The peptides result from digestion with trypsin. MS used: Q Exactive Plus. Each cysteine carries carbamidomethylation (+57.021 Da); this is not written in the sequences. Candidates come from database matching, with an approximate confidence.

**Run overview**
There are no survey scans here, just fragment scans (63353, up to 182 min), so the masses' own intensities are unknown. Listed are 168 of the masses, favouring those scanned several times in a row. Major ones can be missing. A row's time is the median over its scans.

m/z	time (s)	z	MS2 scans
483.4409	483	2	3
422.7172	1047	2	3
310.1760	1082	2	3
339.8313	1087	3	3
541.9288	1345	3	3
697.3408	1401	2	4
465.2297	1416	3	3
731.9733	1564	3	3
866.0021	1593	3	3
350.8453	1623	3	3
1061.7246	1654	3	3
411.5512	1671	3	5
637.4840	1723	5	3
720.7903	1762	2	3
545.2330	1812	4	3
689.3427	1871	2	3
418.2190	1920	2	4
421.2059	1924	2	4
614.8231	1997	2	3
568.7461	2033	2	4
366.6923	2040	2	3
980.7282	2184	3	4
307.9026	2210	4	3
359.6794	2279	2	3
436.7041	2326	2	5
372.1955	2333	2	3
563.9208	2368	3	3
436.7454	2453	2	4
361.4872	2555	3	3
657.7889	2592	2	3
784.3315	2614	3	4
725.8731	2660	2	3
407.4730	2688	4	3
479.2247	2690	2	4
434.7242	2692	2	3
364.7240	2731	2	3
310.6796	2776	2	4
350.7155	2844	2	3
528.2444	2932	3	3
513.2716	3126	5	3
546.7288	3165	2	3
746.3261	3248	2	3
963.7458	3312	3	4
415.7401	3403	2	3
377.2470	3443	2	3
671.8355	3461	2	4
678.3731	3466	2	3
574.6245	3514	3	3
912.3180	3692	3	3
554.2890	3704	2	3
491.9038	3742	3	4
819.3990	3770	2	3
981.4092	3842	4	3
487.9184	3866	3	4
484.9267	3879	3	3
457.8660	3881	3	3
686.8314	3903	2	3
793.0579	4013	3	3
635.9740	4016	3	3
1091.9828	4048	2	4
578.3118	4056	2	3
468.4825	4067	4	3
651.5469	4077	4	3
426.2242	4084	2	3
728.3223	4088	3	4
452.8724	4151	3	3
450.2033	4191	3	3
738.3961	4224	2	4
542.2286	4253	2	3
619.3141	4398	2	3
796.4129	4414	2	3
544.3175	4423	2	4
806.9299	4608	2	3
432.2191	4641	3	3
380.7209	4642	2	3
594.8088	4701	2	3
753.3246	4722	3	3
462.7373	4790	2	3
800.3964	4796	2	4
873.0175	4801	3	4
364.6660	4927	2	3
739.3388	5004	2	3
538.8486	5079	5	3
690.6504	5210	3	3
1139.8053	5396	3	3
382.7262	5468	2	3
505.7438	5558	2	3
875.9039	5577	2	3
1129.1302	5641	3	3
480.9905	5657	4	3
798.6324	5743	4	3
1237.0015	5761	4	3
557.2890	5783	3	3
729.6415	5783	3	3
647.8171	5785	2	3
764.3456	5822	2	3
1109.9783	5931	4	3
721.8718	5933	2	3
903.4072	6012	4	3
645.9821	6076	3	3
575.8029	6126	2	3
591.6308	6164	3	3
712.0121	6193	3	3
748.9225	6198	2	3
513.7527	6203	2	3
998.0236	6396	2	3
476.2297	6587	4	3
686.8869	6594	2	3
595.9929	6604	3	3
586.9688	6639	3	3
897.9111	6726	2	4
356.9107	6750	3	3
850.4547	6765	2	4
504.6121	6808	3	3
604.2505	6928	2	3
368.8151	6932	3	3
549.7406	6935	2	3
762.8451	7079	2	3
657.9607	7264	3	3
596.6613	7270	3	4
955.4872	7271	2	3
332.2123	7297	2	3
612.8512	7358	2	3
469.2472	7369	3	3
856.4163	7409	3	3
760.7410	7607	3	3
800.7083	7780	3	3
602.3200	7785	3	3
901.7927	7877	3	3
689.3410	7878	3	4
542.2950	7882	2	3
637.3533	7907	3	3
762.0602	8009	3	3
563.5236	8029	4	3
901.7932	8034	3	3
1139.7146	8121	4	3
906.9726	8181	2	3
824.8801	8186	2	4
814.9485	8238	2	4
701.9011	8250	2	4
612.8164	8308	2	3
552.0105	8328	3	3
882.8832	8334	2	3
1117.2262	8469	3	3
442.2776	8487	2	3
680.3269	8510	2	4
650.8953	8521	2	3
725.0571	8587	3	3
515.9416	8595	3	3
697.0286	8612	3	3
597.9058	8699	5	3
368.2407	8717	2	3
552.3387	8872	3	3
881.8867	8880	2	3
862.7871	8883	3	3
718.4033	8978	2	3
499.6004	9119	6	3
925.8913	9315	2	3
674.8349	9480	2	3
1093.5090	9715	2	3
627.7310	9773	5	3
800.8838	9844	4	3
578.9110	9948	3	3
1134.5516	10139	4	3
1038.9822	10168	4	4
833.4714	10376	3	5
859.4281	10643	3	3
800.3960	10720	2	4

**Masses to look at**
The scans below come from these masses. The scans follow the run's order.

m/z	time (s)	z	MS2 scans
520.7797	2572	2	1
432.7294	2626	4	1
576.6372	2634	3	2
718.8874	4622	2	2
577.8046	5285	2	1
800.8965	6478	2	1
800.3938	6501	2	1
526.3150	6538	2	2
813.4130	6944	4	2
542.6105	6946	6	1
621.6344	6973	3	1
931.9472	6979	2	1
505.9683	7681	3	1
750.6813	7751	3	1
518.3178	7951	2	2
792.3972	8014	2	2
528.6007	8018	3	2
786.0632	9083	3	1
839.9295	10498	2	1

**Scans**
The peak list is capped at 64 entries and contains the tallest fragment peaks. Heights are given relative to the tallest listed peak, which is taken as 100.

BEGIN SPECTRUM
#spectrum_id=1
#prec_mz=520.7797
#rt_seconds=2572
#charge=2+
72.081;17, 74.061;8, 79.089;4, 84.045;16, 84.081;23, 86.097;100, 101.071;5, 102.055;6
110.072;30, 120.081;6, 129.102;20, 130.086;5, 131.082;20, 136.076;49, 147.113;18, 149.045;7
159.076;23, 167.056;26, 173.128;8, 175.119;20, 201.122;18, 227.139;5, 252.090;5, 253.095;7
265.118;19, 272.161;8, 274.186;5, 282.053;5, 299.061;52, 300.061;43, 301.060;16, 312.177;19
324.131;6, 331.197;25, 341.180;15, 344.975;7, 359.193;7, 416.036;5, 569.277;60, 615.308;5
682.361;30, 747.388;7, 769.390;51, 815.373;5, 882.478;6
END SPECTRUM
Hits: {"SALSLGAEHR": "99%"}
Peak labels:
84.05: immonium E-H2O
86.10: immonium L/I
102.06: immonium E
110.07: immonium H
131.08: a2
159.08: b2
173.13: internal LS-CO
175.12: y1
201.12: internal LS
272.16: b3
312.18: y2
331.20: a4
341.18: b4-H2O
359.19: b4
569.28: y5
682.36: y6
769.39: y7
882.48: y8

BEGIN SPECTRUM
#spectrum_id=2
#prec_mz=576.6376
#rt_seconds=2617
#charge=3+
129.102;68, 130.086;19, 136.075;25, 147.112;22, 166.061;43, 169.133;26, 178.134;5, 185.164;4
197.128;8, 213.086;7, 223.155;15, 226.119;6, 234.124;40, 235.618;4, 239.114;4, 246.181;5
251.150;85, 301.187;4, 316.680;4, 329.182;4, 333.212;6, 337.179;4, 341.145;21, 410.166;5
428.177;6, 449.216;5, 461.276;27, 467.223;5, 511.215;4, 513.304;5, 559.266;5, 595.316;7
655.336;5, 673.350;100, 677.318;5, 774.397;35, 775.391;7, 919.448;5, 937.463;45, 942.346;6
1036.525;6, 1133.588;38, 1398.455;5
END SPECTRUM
Hits: {"IHTDKPVYTPDQSVK": "99%"}
Peak labels:
129.10: y1-H2O
130.09: y1-NH3
136.08: immonium Y
147.11: y1
169.13: internal PV-CO
197.13: internal PV
213.09: internal PD
223.16: a2
239.11: internal HT
246.18: y2
251.15: b2
333.21: y3
337.18: y6++
341.15: internal PDQ
428.18: internal PDQS
449.22: b4-H2O
461.28: y4
467.22: b4
559.27: y5-NH3
595.32: b5
655.34: y6-H2O
673.35: y6
774.40: y7
919.45: y8-H2O
937.46: y8
1036.53: y9
1133.59: y10

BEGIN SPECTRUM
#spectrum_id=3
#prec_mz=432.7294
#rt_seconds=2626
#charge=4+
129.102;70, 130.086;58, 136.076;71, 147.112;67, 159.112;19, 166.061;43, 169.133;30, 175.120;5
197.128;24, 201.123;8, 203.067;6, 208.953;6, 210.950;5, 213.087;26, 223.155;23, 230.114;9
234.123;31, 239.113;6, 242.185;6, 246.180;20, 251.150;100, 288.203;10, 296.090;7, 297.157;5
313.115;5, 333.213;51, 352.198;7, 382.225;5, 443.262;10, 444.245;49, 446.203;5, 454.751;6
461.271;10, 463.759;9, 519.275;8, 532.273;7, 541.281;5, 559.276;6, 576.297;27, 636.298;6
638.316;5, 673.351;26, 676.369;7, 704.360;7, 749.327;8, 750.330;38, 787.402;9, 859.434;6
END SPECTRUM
The same neutral mass as scan 2, in a different charge state and at about the same time. The peaks in common include that scan's b2, y1, y2, y3, y4 and y6.
Hits: {"IHTDKPVYTPDQSVK": "99%"}
Peak labels:
129.10: y1-H2O
130.09: y1-NH3
136.08: immonium Y
147.11: y1
169.13: internal PV-CO
197.13: internal PV
213.09: internal PD
223.16: a2
239.11: internal HT
246.18: y2
251.15: b2
333.21: y3
352.20: b3
443.26: y4-H2O
444.25: y4-NH3
461.27: y4
519.28: b9-H2O++
559.28: y5-NH3
576.30: y5
673.35: y6

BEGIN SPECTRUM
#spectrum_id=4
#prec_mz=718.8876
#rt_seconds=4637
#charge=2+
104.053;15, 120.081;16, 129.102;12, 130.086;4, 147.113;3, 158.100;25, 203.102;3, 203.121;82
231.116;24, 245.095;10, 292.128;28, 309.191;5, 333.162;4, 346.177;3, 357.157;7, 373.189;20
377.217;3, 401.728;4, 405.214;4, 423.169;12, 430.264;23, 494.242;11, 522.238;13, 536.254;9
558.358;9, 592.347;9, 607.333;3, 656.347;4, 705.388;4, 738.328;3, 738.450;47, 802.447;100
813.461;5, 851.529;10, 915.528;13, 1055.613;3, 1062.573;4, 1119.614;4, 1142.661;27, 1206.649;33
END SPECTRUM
Hits: {"MVSGFIPM(ox)KPSVK": "99%"}
Peak labels:
104.05: immonium M
120.08: immonium F
129.10: y1-H2O
130.09: y1-NH3
147.11: y1
203.12: a2
231.12: b2
245.10: internal PM(ox)
292.13: internal SGF
357.16: b4-H2O
373.19: internal PM(ox)K
401.73: y7++
405.21: internal SGFI
430.26: y4
494.24: a5
522.24: b5
558.36: y5
705.39: y6
738.45: y7-CH4SO
802.45: y7
851.53: y8-CH4SO
915.53: y8
1119.61: y10
1206.65: y11

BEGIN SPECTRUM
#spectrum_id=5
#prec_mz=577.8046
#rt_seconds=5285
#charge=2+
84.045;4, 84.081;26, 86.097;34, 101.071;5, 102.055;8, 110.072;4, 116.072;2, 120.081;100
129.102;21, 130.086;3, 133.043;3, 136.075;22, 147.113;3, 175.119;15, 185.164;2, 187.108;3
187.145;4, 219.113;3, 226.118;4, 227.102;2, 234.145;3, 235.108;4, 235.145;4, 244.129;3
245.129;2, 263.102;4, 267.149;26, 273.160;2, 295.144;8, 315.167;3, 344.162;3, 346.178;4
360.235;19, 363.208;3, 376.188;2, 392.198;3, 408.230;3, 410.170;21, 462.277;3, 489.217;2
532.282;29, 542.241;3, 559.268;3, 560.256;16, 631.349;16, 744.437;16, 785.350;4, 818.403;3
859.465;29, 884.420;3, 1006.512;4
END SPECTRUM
Hits: {"FFDLVGDGKR via the M+1 peak": "99%"}
Peak labels:
84.08: immonium K-NH3
86.10: immonium L/I
120.08: immonium F
175.12: y1
235.11: internal FD-CO
263.10: internal FD
267.15: a2
295.14: b2
360.24: y3
376.19: internal FDL
410.17: b3
532.28: y5
631.35: y6
744.44: y7
859.47: y8

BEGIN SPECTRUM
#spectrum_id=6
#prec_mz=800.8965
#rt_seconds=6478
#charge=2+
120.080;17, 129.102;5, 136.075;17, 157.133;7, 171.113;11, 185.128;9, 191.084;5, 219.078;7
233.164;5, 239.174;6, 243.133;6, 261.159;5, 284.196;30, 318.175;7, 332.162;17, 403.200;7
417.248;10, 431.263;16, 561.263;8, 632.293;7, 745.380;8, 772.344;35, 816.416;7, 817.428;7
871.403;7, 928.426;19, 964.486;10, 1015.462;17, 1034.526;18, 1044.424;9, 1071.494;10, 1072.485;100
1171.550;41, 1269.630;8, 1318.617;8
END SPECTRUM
Hits: {"ALM(ox)AYAFALAGNQDK via the M+1 peak": "99%"}
Peak labels:
120.08: immonium F
129.10: y1-H2O
136.08: immonium Y
157.13: a2
185.13: b2
332.16: b3
403.20: b4
561.26: y5
632.29: y6
745.38: y7
816.42: y8
1034.53: y10

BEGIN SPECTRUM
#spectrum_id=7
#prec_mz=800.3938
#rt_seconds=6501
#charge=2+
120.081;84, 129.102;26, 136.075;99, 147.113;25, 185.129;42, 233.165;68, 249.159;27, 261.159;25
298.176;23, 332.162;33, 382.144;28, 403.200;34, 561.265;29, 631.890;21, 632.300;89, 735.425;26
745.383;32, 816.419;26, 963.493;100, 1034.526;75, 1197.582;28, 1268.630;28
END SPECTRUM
Hits: {"ALM(ox)AYAFALAGNQDK": "99%"}
Peak labels:
120.08: immonium F
129.10: y1-H2O
136.08: immonium Y
147.11: y1
185.13: b2
332.16: b3
382.14: internal M(ox)AY
403.20: b4
561.27: y5
632.30: y6
745.38: y7
816.42: y8
963.49: y9
1034.53: y10
1197.58: y11
1268.63: y12

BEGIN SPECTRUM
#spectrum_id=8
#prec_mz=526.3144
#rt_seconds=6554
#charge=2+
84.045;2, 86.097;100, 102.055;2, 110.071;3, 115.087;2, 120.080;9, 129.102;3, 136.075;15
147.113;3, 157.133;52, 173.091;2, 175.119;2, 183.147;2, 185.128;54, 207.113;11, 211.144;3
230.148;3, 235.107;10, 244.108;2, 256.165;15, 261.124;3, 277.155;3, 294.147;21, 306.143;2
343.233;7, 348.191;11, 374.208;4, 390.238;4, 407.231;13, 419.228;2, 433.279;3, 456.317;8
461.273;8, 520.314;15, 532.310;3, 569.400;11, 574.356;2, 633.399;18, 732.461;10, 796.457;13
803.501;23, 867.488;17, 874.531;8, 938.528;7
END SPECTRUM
Hits: {"LAAYLLLM(ox)K": "99%"}
Peak labels:
86.10: immonium L/I
129.10: y1-H2O
136.08: immonium Y
147.11: y1
157.13: a2
185.13: b2
207.11: internal AY-CO
230.15: y2-CH4SO
235.11: internal AY
256.17: b3
261.12: internal LM(ox)
277.16: internal YL
294.15: y2
306.14: internal AAY
343.23: y3-CH4SO
348.19: internal AYL
374.21: internal LLM(ox)
390.24: internal YLL
407.23: y3
419.23: b4
456.32: y4-CH4SO
461.27: internal AYLL
520.31: y4
532.31: b5
569.40: y5-CH4SO
633.40: y5
732.46: y6-CH4SO
796.46: y6
803.50: y7-CH4SO
874.53: y8-CH4SO
938.53: y8

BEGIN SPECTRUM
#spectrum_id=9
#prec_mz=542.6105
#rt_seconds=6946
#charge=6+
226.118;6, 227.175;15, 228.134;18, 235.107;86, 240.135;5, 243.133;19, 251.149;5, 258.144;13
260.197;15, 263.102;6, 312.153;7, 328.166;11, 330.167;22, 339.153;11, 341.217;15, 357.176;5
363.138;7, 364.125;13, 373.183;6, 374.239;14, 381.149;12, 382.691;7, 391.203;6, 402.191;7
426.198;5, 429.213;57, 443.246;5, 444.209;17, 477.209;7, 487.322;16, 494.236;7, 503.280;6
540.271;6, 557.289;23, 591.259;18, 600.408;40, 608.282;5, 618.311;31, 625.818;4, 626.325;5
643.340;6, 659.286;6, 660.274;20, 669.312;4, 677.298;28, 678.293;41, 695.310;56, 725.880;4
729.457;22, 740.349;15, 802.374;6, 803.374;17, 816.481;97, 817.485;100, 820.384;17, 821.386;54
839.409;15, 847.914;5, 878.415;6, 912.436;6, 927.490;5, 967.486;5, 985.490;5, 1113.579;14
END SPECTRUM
Hits: {"SELLESLNKDAVKEEDSLHWQRPGDVQK": "90%"}
Peak labels:
258.14: y2-NH3
312.15: b3-H2O
330.17: b3
374.24: y3
443.25: b4
557.29: y9++
625.82: y10++
626.33: y10++ M+1
643.34: y6
725.88: y12++
839.41: y14-NH3++
847.91: y14++
912.44: y15++
967.49: y16-H2O++
1113.58: y9

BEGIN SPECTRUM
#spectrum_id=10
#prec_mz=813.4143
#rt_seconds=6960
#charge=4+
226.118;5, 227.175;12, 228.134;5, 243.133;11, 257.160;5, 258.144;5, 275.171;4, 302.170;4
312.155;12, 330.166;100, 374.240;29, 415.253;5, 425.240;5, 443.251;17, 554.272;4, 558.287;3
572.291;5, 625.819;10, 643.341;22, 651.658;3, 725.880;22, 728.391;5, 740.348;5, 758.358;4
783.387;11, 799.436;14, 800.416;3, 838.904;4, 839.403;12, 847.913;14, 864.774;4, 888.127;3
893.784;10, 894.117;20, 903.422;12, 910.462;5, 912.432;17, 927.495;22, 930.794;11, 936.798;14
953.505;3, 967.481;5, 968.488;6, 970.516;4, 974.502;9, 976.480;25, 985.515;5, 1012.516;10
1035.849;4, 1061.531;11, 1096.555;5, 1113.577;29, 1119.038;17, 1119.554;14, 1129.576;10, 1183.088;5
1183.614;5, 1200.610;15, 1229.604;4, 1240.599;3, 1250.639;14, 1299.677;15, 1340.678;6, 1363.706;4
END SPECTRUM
Same neutral mass as scan 9, in a different charge state and at about the same time. The peaks in common include scan 9's b4, y3, y6, y9, y10++, y12++, y14++ and y15++.
Hits: {"SELLESLNKDAVKEEDSLHWQRPGDVQK": "99%"}
Peak labels:
227.18: internal LL
228.13: internal LN
243.13: internal EL
257.16: y2-H2O
258.14: y2-NH3
275.17: y2
302.17: a3
312.16: b3-H2O
330.17: b3
374.24: y3
415.25: a4
425.24: b4-H2O
443.25: b4
554.27: b5-H2O
572.29: b5
625.82: y10++
643.34: y6
725.88: y12++
783.39: y13++
799.44: y7
838.90: y14-H2O++
839.40: y14-NH3++
847.91: y14++
864.77: y22+++
893.78: y23+++
894.12: y23+++ M+1
903.42: y15-H2O++
910.46: y8-NH3
912.43: y15++
927.50: y8
936.80: y24+++
967.48: y16-H2O++
974.50: y25+++
976.48: y16++
1061.53: y18++
1096.56: y9-NH3
1113.58: y9
1119.04: y19++
1129.58: b10
1183.09: y20++
1200.61: b11
1250.64: y10
1299.68: b12
1363.71: y11

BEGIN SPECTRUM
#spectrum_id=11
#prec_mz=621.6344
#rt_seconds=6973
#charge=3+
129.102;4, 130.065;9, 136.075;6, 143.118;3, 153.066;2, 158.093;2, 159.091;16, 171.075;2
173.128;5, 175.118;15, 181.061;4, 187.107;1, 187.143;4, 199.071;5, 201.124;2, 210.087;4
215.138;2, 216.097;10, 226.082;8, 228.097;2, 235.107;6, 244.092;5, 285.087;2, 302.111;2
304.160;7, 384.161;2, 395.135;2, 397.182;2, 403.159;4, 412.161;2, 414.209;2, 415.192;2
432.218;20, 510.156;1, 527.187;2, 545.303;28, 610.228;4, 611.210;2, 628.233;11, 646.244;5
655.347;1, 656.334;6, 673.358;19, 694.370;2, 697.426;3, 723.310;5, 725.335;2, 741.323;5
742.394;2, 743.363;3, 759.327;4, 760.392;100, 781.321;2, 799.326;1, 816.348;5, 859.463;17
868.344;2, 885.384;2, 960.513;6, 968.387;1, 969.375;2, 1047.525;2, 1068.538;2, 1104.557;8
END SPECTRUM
Hits: {"ENWDTLGSTVSQLQER": "99%"}
Peak labels:
158.09: y1-NH3
159.09: immonium W
173.13: internal TV-CO
175.12: y1
187.11: internal VS
187.14: internal TL-CO
201.12: internal TV
215.14: internal TL
216.10: a2
226.08: b2-H2O
244.09: b2
302.11: internal WD
304.16: y2
403.16: internal WDT
412.16: b3-H2O
414.21: y3-H2O
415.19: y3-NH3
432.22: y3
527.19: b4-H2O
545.30: y4
628.23: b5-H2O
646.24: b5
655.35: y5-H2O
656.33: y5-NH3
673.36: y5
741.32: b6-H2O
743.36: y6-NH3
759.33: b6
760.39: y6
799.33: b7-NH3
816.35: b7
859.46: y7
960.51: y8
1104.56: y10

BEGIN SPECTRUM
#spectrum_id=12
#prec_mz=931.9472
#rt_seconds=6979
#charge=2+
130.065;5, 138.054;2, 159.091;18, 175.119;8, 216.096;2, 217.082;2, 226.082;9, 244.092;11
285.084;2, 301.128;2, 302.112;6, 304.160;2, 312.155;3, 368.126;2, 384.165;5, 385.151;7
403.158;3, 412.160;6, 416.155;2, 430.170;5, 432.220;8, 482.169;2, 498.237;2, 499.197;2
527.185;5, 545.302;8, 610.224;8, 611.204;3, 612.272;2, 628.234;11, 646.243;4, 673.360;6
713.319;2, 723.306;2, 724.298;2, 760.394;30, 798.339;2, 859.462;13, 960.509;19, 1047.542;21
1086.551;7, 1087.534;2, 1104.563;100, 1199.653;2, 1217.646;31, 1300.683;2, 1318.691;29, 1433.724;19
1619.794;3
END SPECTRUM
The same neutral mass as scan 11, in a different charge state and at about the same time. Recurring here: that scan's y2, y3, y4, y5, y6, y7, y8 and y10.
Hits: {"ENWDTLGSTVSQLQER": "99%"}
Peak labels:
159.09: immonium W
175.12: y1
216.10: a2
217.08: internal DT
226.08: b2-H2O
244.09: b2
301.13: internal NW
302.11: internal WD
304.16: y2
385.15: internal WDT-H2O
403.16: internal WDT
412.16: b3-H2O
416.16: internal NWD
430.17: b3
432.22: y3
527.19: b4-H2O
545.30: y4
628.23: b5-H2O
646.24: b5
673.36: y5
760.39: y6
798.34: b7-H2O
859.46: y7
960.51: y8
1047.54: y9
1086.55: y10-H2O
1087.53: y10-NH3
1104.56: y10
1217.65: y11
1300.68: y12-H2O
1318.69: y12
1433.72: y13
1619.79: y14

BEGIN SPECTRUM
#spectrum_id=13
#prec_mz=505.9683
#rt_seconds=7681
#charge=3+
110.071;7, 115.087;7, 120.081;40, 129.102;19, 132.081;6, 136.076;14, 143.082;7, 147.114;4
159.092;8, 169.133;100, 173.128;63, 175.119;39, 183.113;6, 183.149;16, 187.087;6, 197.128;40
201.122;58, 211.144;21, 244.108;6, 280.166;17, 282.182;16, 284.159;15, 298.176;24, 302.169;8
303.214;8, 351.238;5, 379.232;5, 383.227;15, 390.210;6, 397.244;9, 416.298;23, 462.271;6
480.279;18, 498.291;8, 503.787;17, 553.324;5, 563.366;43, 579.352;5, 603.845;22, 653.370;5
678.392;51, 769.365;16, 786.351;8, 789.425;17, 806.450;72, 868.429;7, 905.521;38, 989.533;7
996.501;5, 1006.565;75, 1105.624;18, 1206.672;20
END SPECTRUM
Hits: {"IPVTVTVQDFLKR": "99%"}
Peak labels:
120.08: immonium F
169.13: internal PV-CO
173.13: internal VT-CO
175.12: y1
183.11: internal VT-H2O
183.15: a2
197.13: internal PV
201.12: internal VT
211.14: b2
280.17: internal PVT-H2O
282.18: y4++
284.16: internal TVT-H2O
298.18: internal PVT
302.17: internal TVT
303.21: y2
397.24: internal PVTV
416.30: y3
498.29: internal PVTVT
503.79: y8++
553.32: y9++
563.37: y4
603.85: y10++
678.39: y5
789.43: y6-NH3
806.45: y6
905.52: y7
989.53: y8-NH3
1006.57: y8
1105.62: y9
1206.67: y10

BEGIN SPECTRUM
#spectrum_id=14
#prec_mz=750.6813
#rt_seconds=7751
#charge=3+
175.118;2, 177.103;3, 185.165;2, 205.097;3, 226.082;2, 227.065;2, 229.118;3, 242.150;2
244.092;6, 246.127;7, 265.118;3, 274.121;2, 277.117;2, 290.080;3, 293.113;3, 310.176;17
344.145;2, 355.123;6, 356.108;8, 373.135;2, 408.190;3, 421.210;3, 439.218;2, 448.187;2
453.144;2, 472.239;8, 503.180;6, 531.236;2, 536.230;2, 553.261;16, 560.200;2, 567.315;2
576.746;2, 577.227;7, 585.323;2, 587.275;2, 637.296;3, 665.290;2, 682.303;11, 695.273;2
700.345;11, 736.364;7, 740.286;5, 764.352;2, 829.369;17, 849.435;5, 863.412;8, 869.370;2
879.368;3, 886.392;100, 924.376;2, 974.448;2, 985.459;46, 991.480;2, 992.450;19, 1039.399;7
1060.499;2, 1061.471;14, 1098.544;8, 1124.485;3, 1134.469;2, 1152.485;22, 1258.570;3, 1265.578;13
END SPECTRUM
Hits: {"LN(deam)DKLDYECLVGFENEYK": "98%"}
Peak labels:
177.10: internal GF-CO
205.10: internal GF
226.08: internal EN-H2O
229.12: b2
244.09: internal EN
246.13: internal CL-CO
265.12: internal YE-CO
274.12: internal CL
277.12: internal FE
290.08: internal EC
293.11: internal YE
310.18: y2
344.15: b3
355.12: internal ENE-H2O
373.14: internal ENE
421.21: y3-H2O
439.22: y3
453.14: internal YEC
472.24: b4
536.23: y4-NH3
553.26: y4
567.32: b5-H2O
576.75: b9++
585.32: b5
682.30: y5
700.35: b6
829.37: y6
863.41: b7
869.37: y7-NH3
886.39: y7
974.45: b8-H2O
985.46: y8
992.45: b8
1098.54: y9
1124.49: a9
1134.47: b9-H2O
1152.49: b9
1258.57: y10
1265.58: b10

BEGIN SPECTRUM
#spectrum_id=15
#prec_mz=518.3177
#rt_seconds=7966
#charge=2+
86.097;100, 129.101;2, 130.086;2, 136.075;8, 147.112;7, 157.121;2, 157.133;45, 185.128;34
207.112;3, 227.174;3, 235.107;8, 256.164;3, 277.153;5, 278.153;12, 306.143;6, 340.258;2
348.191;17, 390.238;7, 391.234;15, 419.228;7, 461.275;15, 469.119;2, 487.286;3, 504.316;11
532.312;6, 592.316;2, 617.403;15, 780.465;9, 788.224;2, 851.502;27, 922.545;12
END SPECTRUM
Relative to scan 8, the neutral mass is about 15.99 Da lighter. Shared peaks include scan 8's b2, b3, b4, b5 and y1. Shifted by that mass: that scan's y2 to 278.15, y3 to 391.23, y4 to 504.32, y5 to 617.40, y6 to 780.47.
Hits: {"LAAYLLLMK": "99%"}
Peak labels:
86.10: immonium L/I
129.10: y1-H2O
130.09: y1-NH3
136.08: immonium Y
147.11: y1
157.13: a2
185.13: b2
207.11: internal AY-CO
227.17: internal LL
235.11: internal AY
256.16: b3
277.15: internal YL
278.15: y2
306.14: internal AAY
340.26: internal LLL
348.19: internal AYL
390.24: internal YLL
391.23: y3
419.23: b4
461.28: internal AYLL
504.32: y4
532.31: b5
617.40: y5
780.47: y6
851.50: y7
922.55: y8

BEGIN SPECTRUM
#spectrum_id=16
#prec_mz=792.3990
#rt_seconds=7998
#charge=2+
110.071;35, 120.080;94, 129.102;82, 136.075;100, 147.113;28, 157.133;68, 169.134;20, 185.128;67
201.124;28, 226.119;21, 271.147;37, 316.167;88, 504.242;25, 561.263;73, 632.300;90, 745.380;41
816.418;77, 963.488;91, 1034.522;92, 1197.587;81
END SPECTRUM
Relative to scan 7, this peptide measures about 15.99 Da lighter. Shared peaks include scan 7's y1, y5, y6, y7, y8, y9, y10 and y11. Moved by the same mass: that scan's b3 to 316.17.
Hits: {"ALMAYAFALAGNQDK": "99%"}
Peak labels:
120.08: immonium F
129.10: y1-H2O
136.08: immonium Y
147.11: y1
157.13: a2
185.13: b2
316.17: b3
504.24: y4
561.26: y5
632.30: y6
745.38: y7
816.42: y8
963.49: y9
1034.52: y10
1197.59: y11

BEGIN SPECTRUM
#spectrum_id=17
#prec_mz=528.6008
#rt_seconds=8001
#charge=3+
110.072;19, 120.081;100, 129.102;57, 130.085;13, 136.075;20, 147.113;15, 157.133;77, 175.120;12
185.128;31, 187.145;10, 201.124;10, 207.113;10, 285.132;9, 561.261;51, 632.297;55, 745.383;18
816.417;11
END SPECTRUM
Same neutral mass as scan 16, in a different charge state and at about the same time. The peaks in common include that scan's b2, y1, y5, y6, y7 and y8.
Hits: {"ALMAYAFALAGNQDK": "90%"}
Peak labels:
120.08: immonium F
129.10: y1-H2O
130.09: y1-NH3
136.08: immonium Y
147.11: y1
157.13: a2
185.13: b2
561.26: y5
632.30: y6
745.38: y7
816.42: y8

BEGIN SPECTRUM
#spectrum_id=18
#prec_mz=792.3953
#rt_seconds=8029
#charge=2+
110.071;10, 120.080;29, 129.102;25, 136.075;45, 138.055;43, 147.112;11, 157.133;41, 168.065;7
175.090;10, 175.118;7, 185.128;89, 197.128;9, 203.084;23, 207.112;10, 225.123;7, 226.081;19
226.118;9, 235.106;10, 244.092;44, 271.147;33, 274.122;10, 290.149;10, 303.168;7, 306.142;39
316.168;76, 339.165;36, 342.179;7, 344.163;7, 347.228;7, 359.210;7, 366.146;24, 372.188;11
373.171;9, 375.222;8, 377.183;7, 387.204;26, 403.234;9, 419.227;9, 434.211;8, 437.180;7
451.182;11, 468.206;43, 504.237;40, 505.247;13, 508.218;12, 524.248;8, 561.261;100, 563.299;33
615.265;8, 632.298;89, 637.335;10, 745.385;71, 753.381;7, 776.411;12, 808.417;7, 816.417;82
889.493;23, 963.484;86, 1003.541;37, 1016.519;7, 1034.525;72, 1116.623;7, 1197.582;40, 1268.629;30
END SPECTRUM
Same neutral mass as scan 17, at another charge and at about the same time. Recurring here: that scan's b2, y1, y5, y6, y7 and y8.
Hits: {"ALMAYAFALAGNQDK": "99%"}
Peak labels:
120.08: immonium F
129.10: y1-H2O
136.08: immonium Y
147.11: y1
157.13: a2
175.09: internal MA-CO
185.13: b2
203.08: internal MA
207.11: internal AY-CO
235.11: internal AY
244.09: internal QD
290.15: internal AFA
306.14: internal AYA
316.17: b3
359.21: a4
366.15: internal MAY
372.19: y3-H2O
373.17: y3-NH3
387.20: b4
403.23: internal AFAL
504.24: y4
561.26: y5
615.27: y6-NH3
632.30: y6
745.39: y7
816.42: y8
963.48: y9
1016.52: y10-H2O
1034.53: y10
1197.58: y11
1268.63: y12

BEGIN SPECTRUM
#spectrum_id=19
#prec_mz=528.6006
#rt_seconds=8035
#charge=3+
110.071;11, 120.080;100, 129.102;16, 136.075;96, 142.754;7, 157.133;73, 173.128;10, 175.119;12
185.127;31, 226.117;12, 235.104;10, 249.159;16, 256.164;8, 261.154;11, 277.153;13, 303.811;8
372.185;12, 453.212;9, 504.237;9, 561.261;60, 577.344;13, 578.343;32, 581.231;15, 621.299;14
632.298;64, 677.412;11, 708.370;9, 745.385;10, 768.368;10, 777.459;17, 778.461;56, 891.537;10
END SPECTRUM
The same precursor as scan 17. The peaks in common include that scan's b2, y5, y6 and y7.
Hits: {"ALMAYAFALAGNQDK": "99%"}
Peak labels:
120.08: immonium F
129.10: y1-H2O
136.08: immonium Y
157.13: a2
185.13: b2
235.10: internal AY
256.16: internal ALA
372.19: y3-H2O
453.21: internal AYAF
504.24: y4
561.26: y5
621.30: b6
632.30: y6
745.39: y7
768.37: b7

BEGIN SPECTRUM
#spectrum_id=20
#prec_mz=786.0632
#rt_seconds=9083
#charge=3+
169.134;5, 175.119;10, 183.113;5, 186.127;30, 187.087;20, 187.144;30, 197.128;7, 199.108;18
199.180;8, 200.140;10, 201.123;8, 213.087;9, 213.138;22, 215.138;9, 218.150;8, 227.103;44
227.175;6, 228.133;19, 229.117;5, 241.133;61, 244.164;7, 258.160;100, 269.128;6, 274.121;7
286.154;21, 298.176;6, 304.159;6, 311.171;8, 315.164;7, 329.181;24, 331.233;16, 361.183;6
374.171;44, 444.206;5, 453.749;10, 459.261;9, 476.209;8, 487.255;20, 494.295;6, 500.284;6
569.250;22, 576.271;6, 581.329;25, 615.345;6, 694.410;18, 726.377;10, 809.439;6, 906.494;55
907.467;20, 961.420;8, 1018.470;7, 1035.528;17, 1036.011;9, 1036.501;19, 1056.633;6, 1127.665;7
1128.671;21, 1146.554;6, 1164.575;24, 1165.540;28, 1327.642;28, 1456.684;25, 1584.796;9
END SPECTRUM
Hits: {"WVPEFLKEYEEPDISYLAK": "99%"}
Peak labels:
200.14: y2-H2O
201.12: y2-NH3
218.15: y2
258.16: a2
286.15: b2
331.23: y3
374.17: internal PEF
453.75: y8++
487.26: internal PEFL
494.30: y4
581.33: y5
615.35: internal PEFLK
694.41: y6
809.44: y7
906.49: y8
1035.53: y9
1036.01: y17++
1146.55: y10-H2O
1164.58: y10
1327.64: y11
1456.68: y12
1584.80: y13

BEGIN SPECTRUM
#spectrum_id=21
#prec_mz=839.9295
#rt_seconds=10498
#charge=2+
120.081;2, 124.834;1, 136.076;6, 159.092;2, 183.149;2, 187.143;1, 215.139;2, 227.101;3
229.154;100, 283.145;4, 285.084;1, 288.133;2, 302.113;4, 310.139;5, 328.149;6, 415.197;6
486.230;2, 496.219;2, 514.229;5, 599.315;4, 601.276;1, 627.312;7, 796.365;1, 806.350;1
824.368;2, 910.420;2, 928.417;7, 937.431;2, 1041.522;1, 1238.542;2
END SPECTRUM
Hits: {"YFPETWIWDLVPL": "75%"}
Peak labels:
120.08: immonium F
136.08: immonium Y
159.09: immonium W
227.10: internal PE
229.15: y2
283.15: a2
288.13: internal TW
302.11: internal WD
310.14: internal PET-H2O
328.15: internal PET
415.20: internal IWD
514.23: internal PETW
601.28: internal WIWD
627.31: internal PETWI
796.37: a6
806.35: b6-H2O
824.37: b6
937.43: b7
1238.54: b9

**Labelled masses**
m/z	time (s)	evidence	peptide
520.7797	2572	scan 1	SALSLGAEHR
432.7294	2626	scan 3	IHTDKPVYTPDQSVK
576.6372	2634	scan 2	IHTDKPVYTPDQSVK
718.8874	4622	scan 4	MVSGFIPM(ox)KPSVK
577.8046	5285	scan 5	FFDLVGDGKR via the M+1 peak
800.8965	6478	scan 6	ALM(ox)AYAFALAGNQDK via the M+1 peak
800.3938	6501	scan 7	ALM(ox)AYAFALAGNQDK
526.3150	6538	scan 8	LAAYLLLM(ox)K
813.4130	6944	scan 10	SELLESLNKDAVKEEDSLHWQRPGDVQK
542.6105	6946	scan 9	SELLESLNKDAVKEEDSLHWQRPGDVQK
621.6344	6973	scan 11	ENWDTLGSTVSQLQER
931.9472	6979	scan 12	ENWDTLGSTVSQLQER
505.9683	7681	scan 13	IPVTVTVQDFLKR
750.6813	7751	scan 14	LN(deam)DKLDYECLVGFENEYK
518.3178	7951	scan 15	LAAYLLLMK
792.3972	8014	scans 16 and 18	ALMAYAFALAGNQDK
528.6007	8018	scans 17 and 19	ALMAYAFALAGNQDK
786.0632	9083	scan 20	WVPEFLKEYEEPDISYLAK
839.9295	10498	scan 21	YFPETWIWDLVPL (uncertain)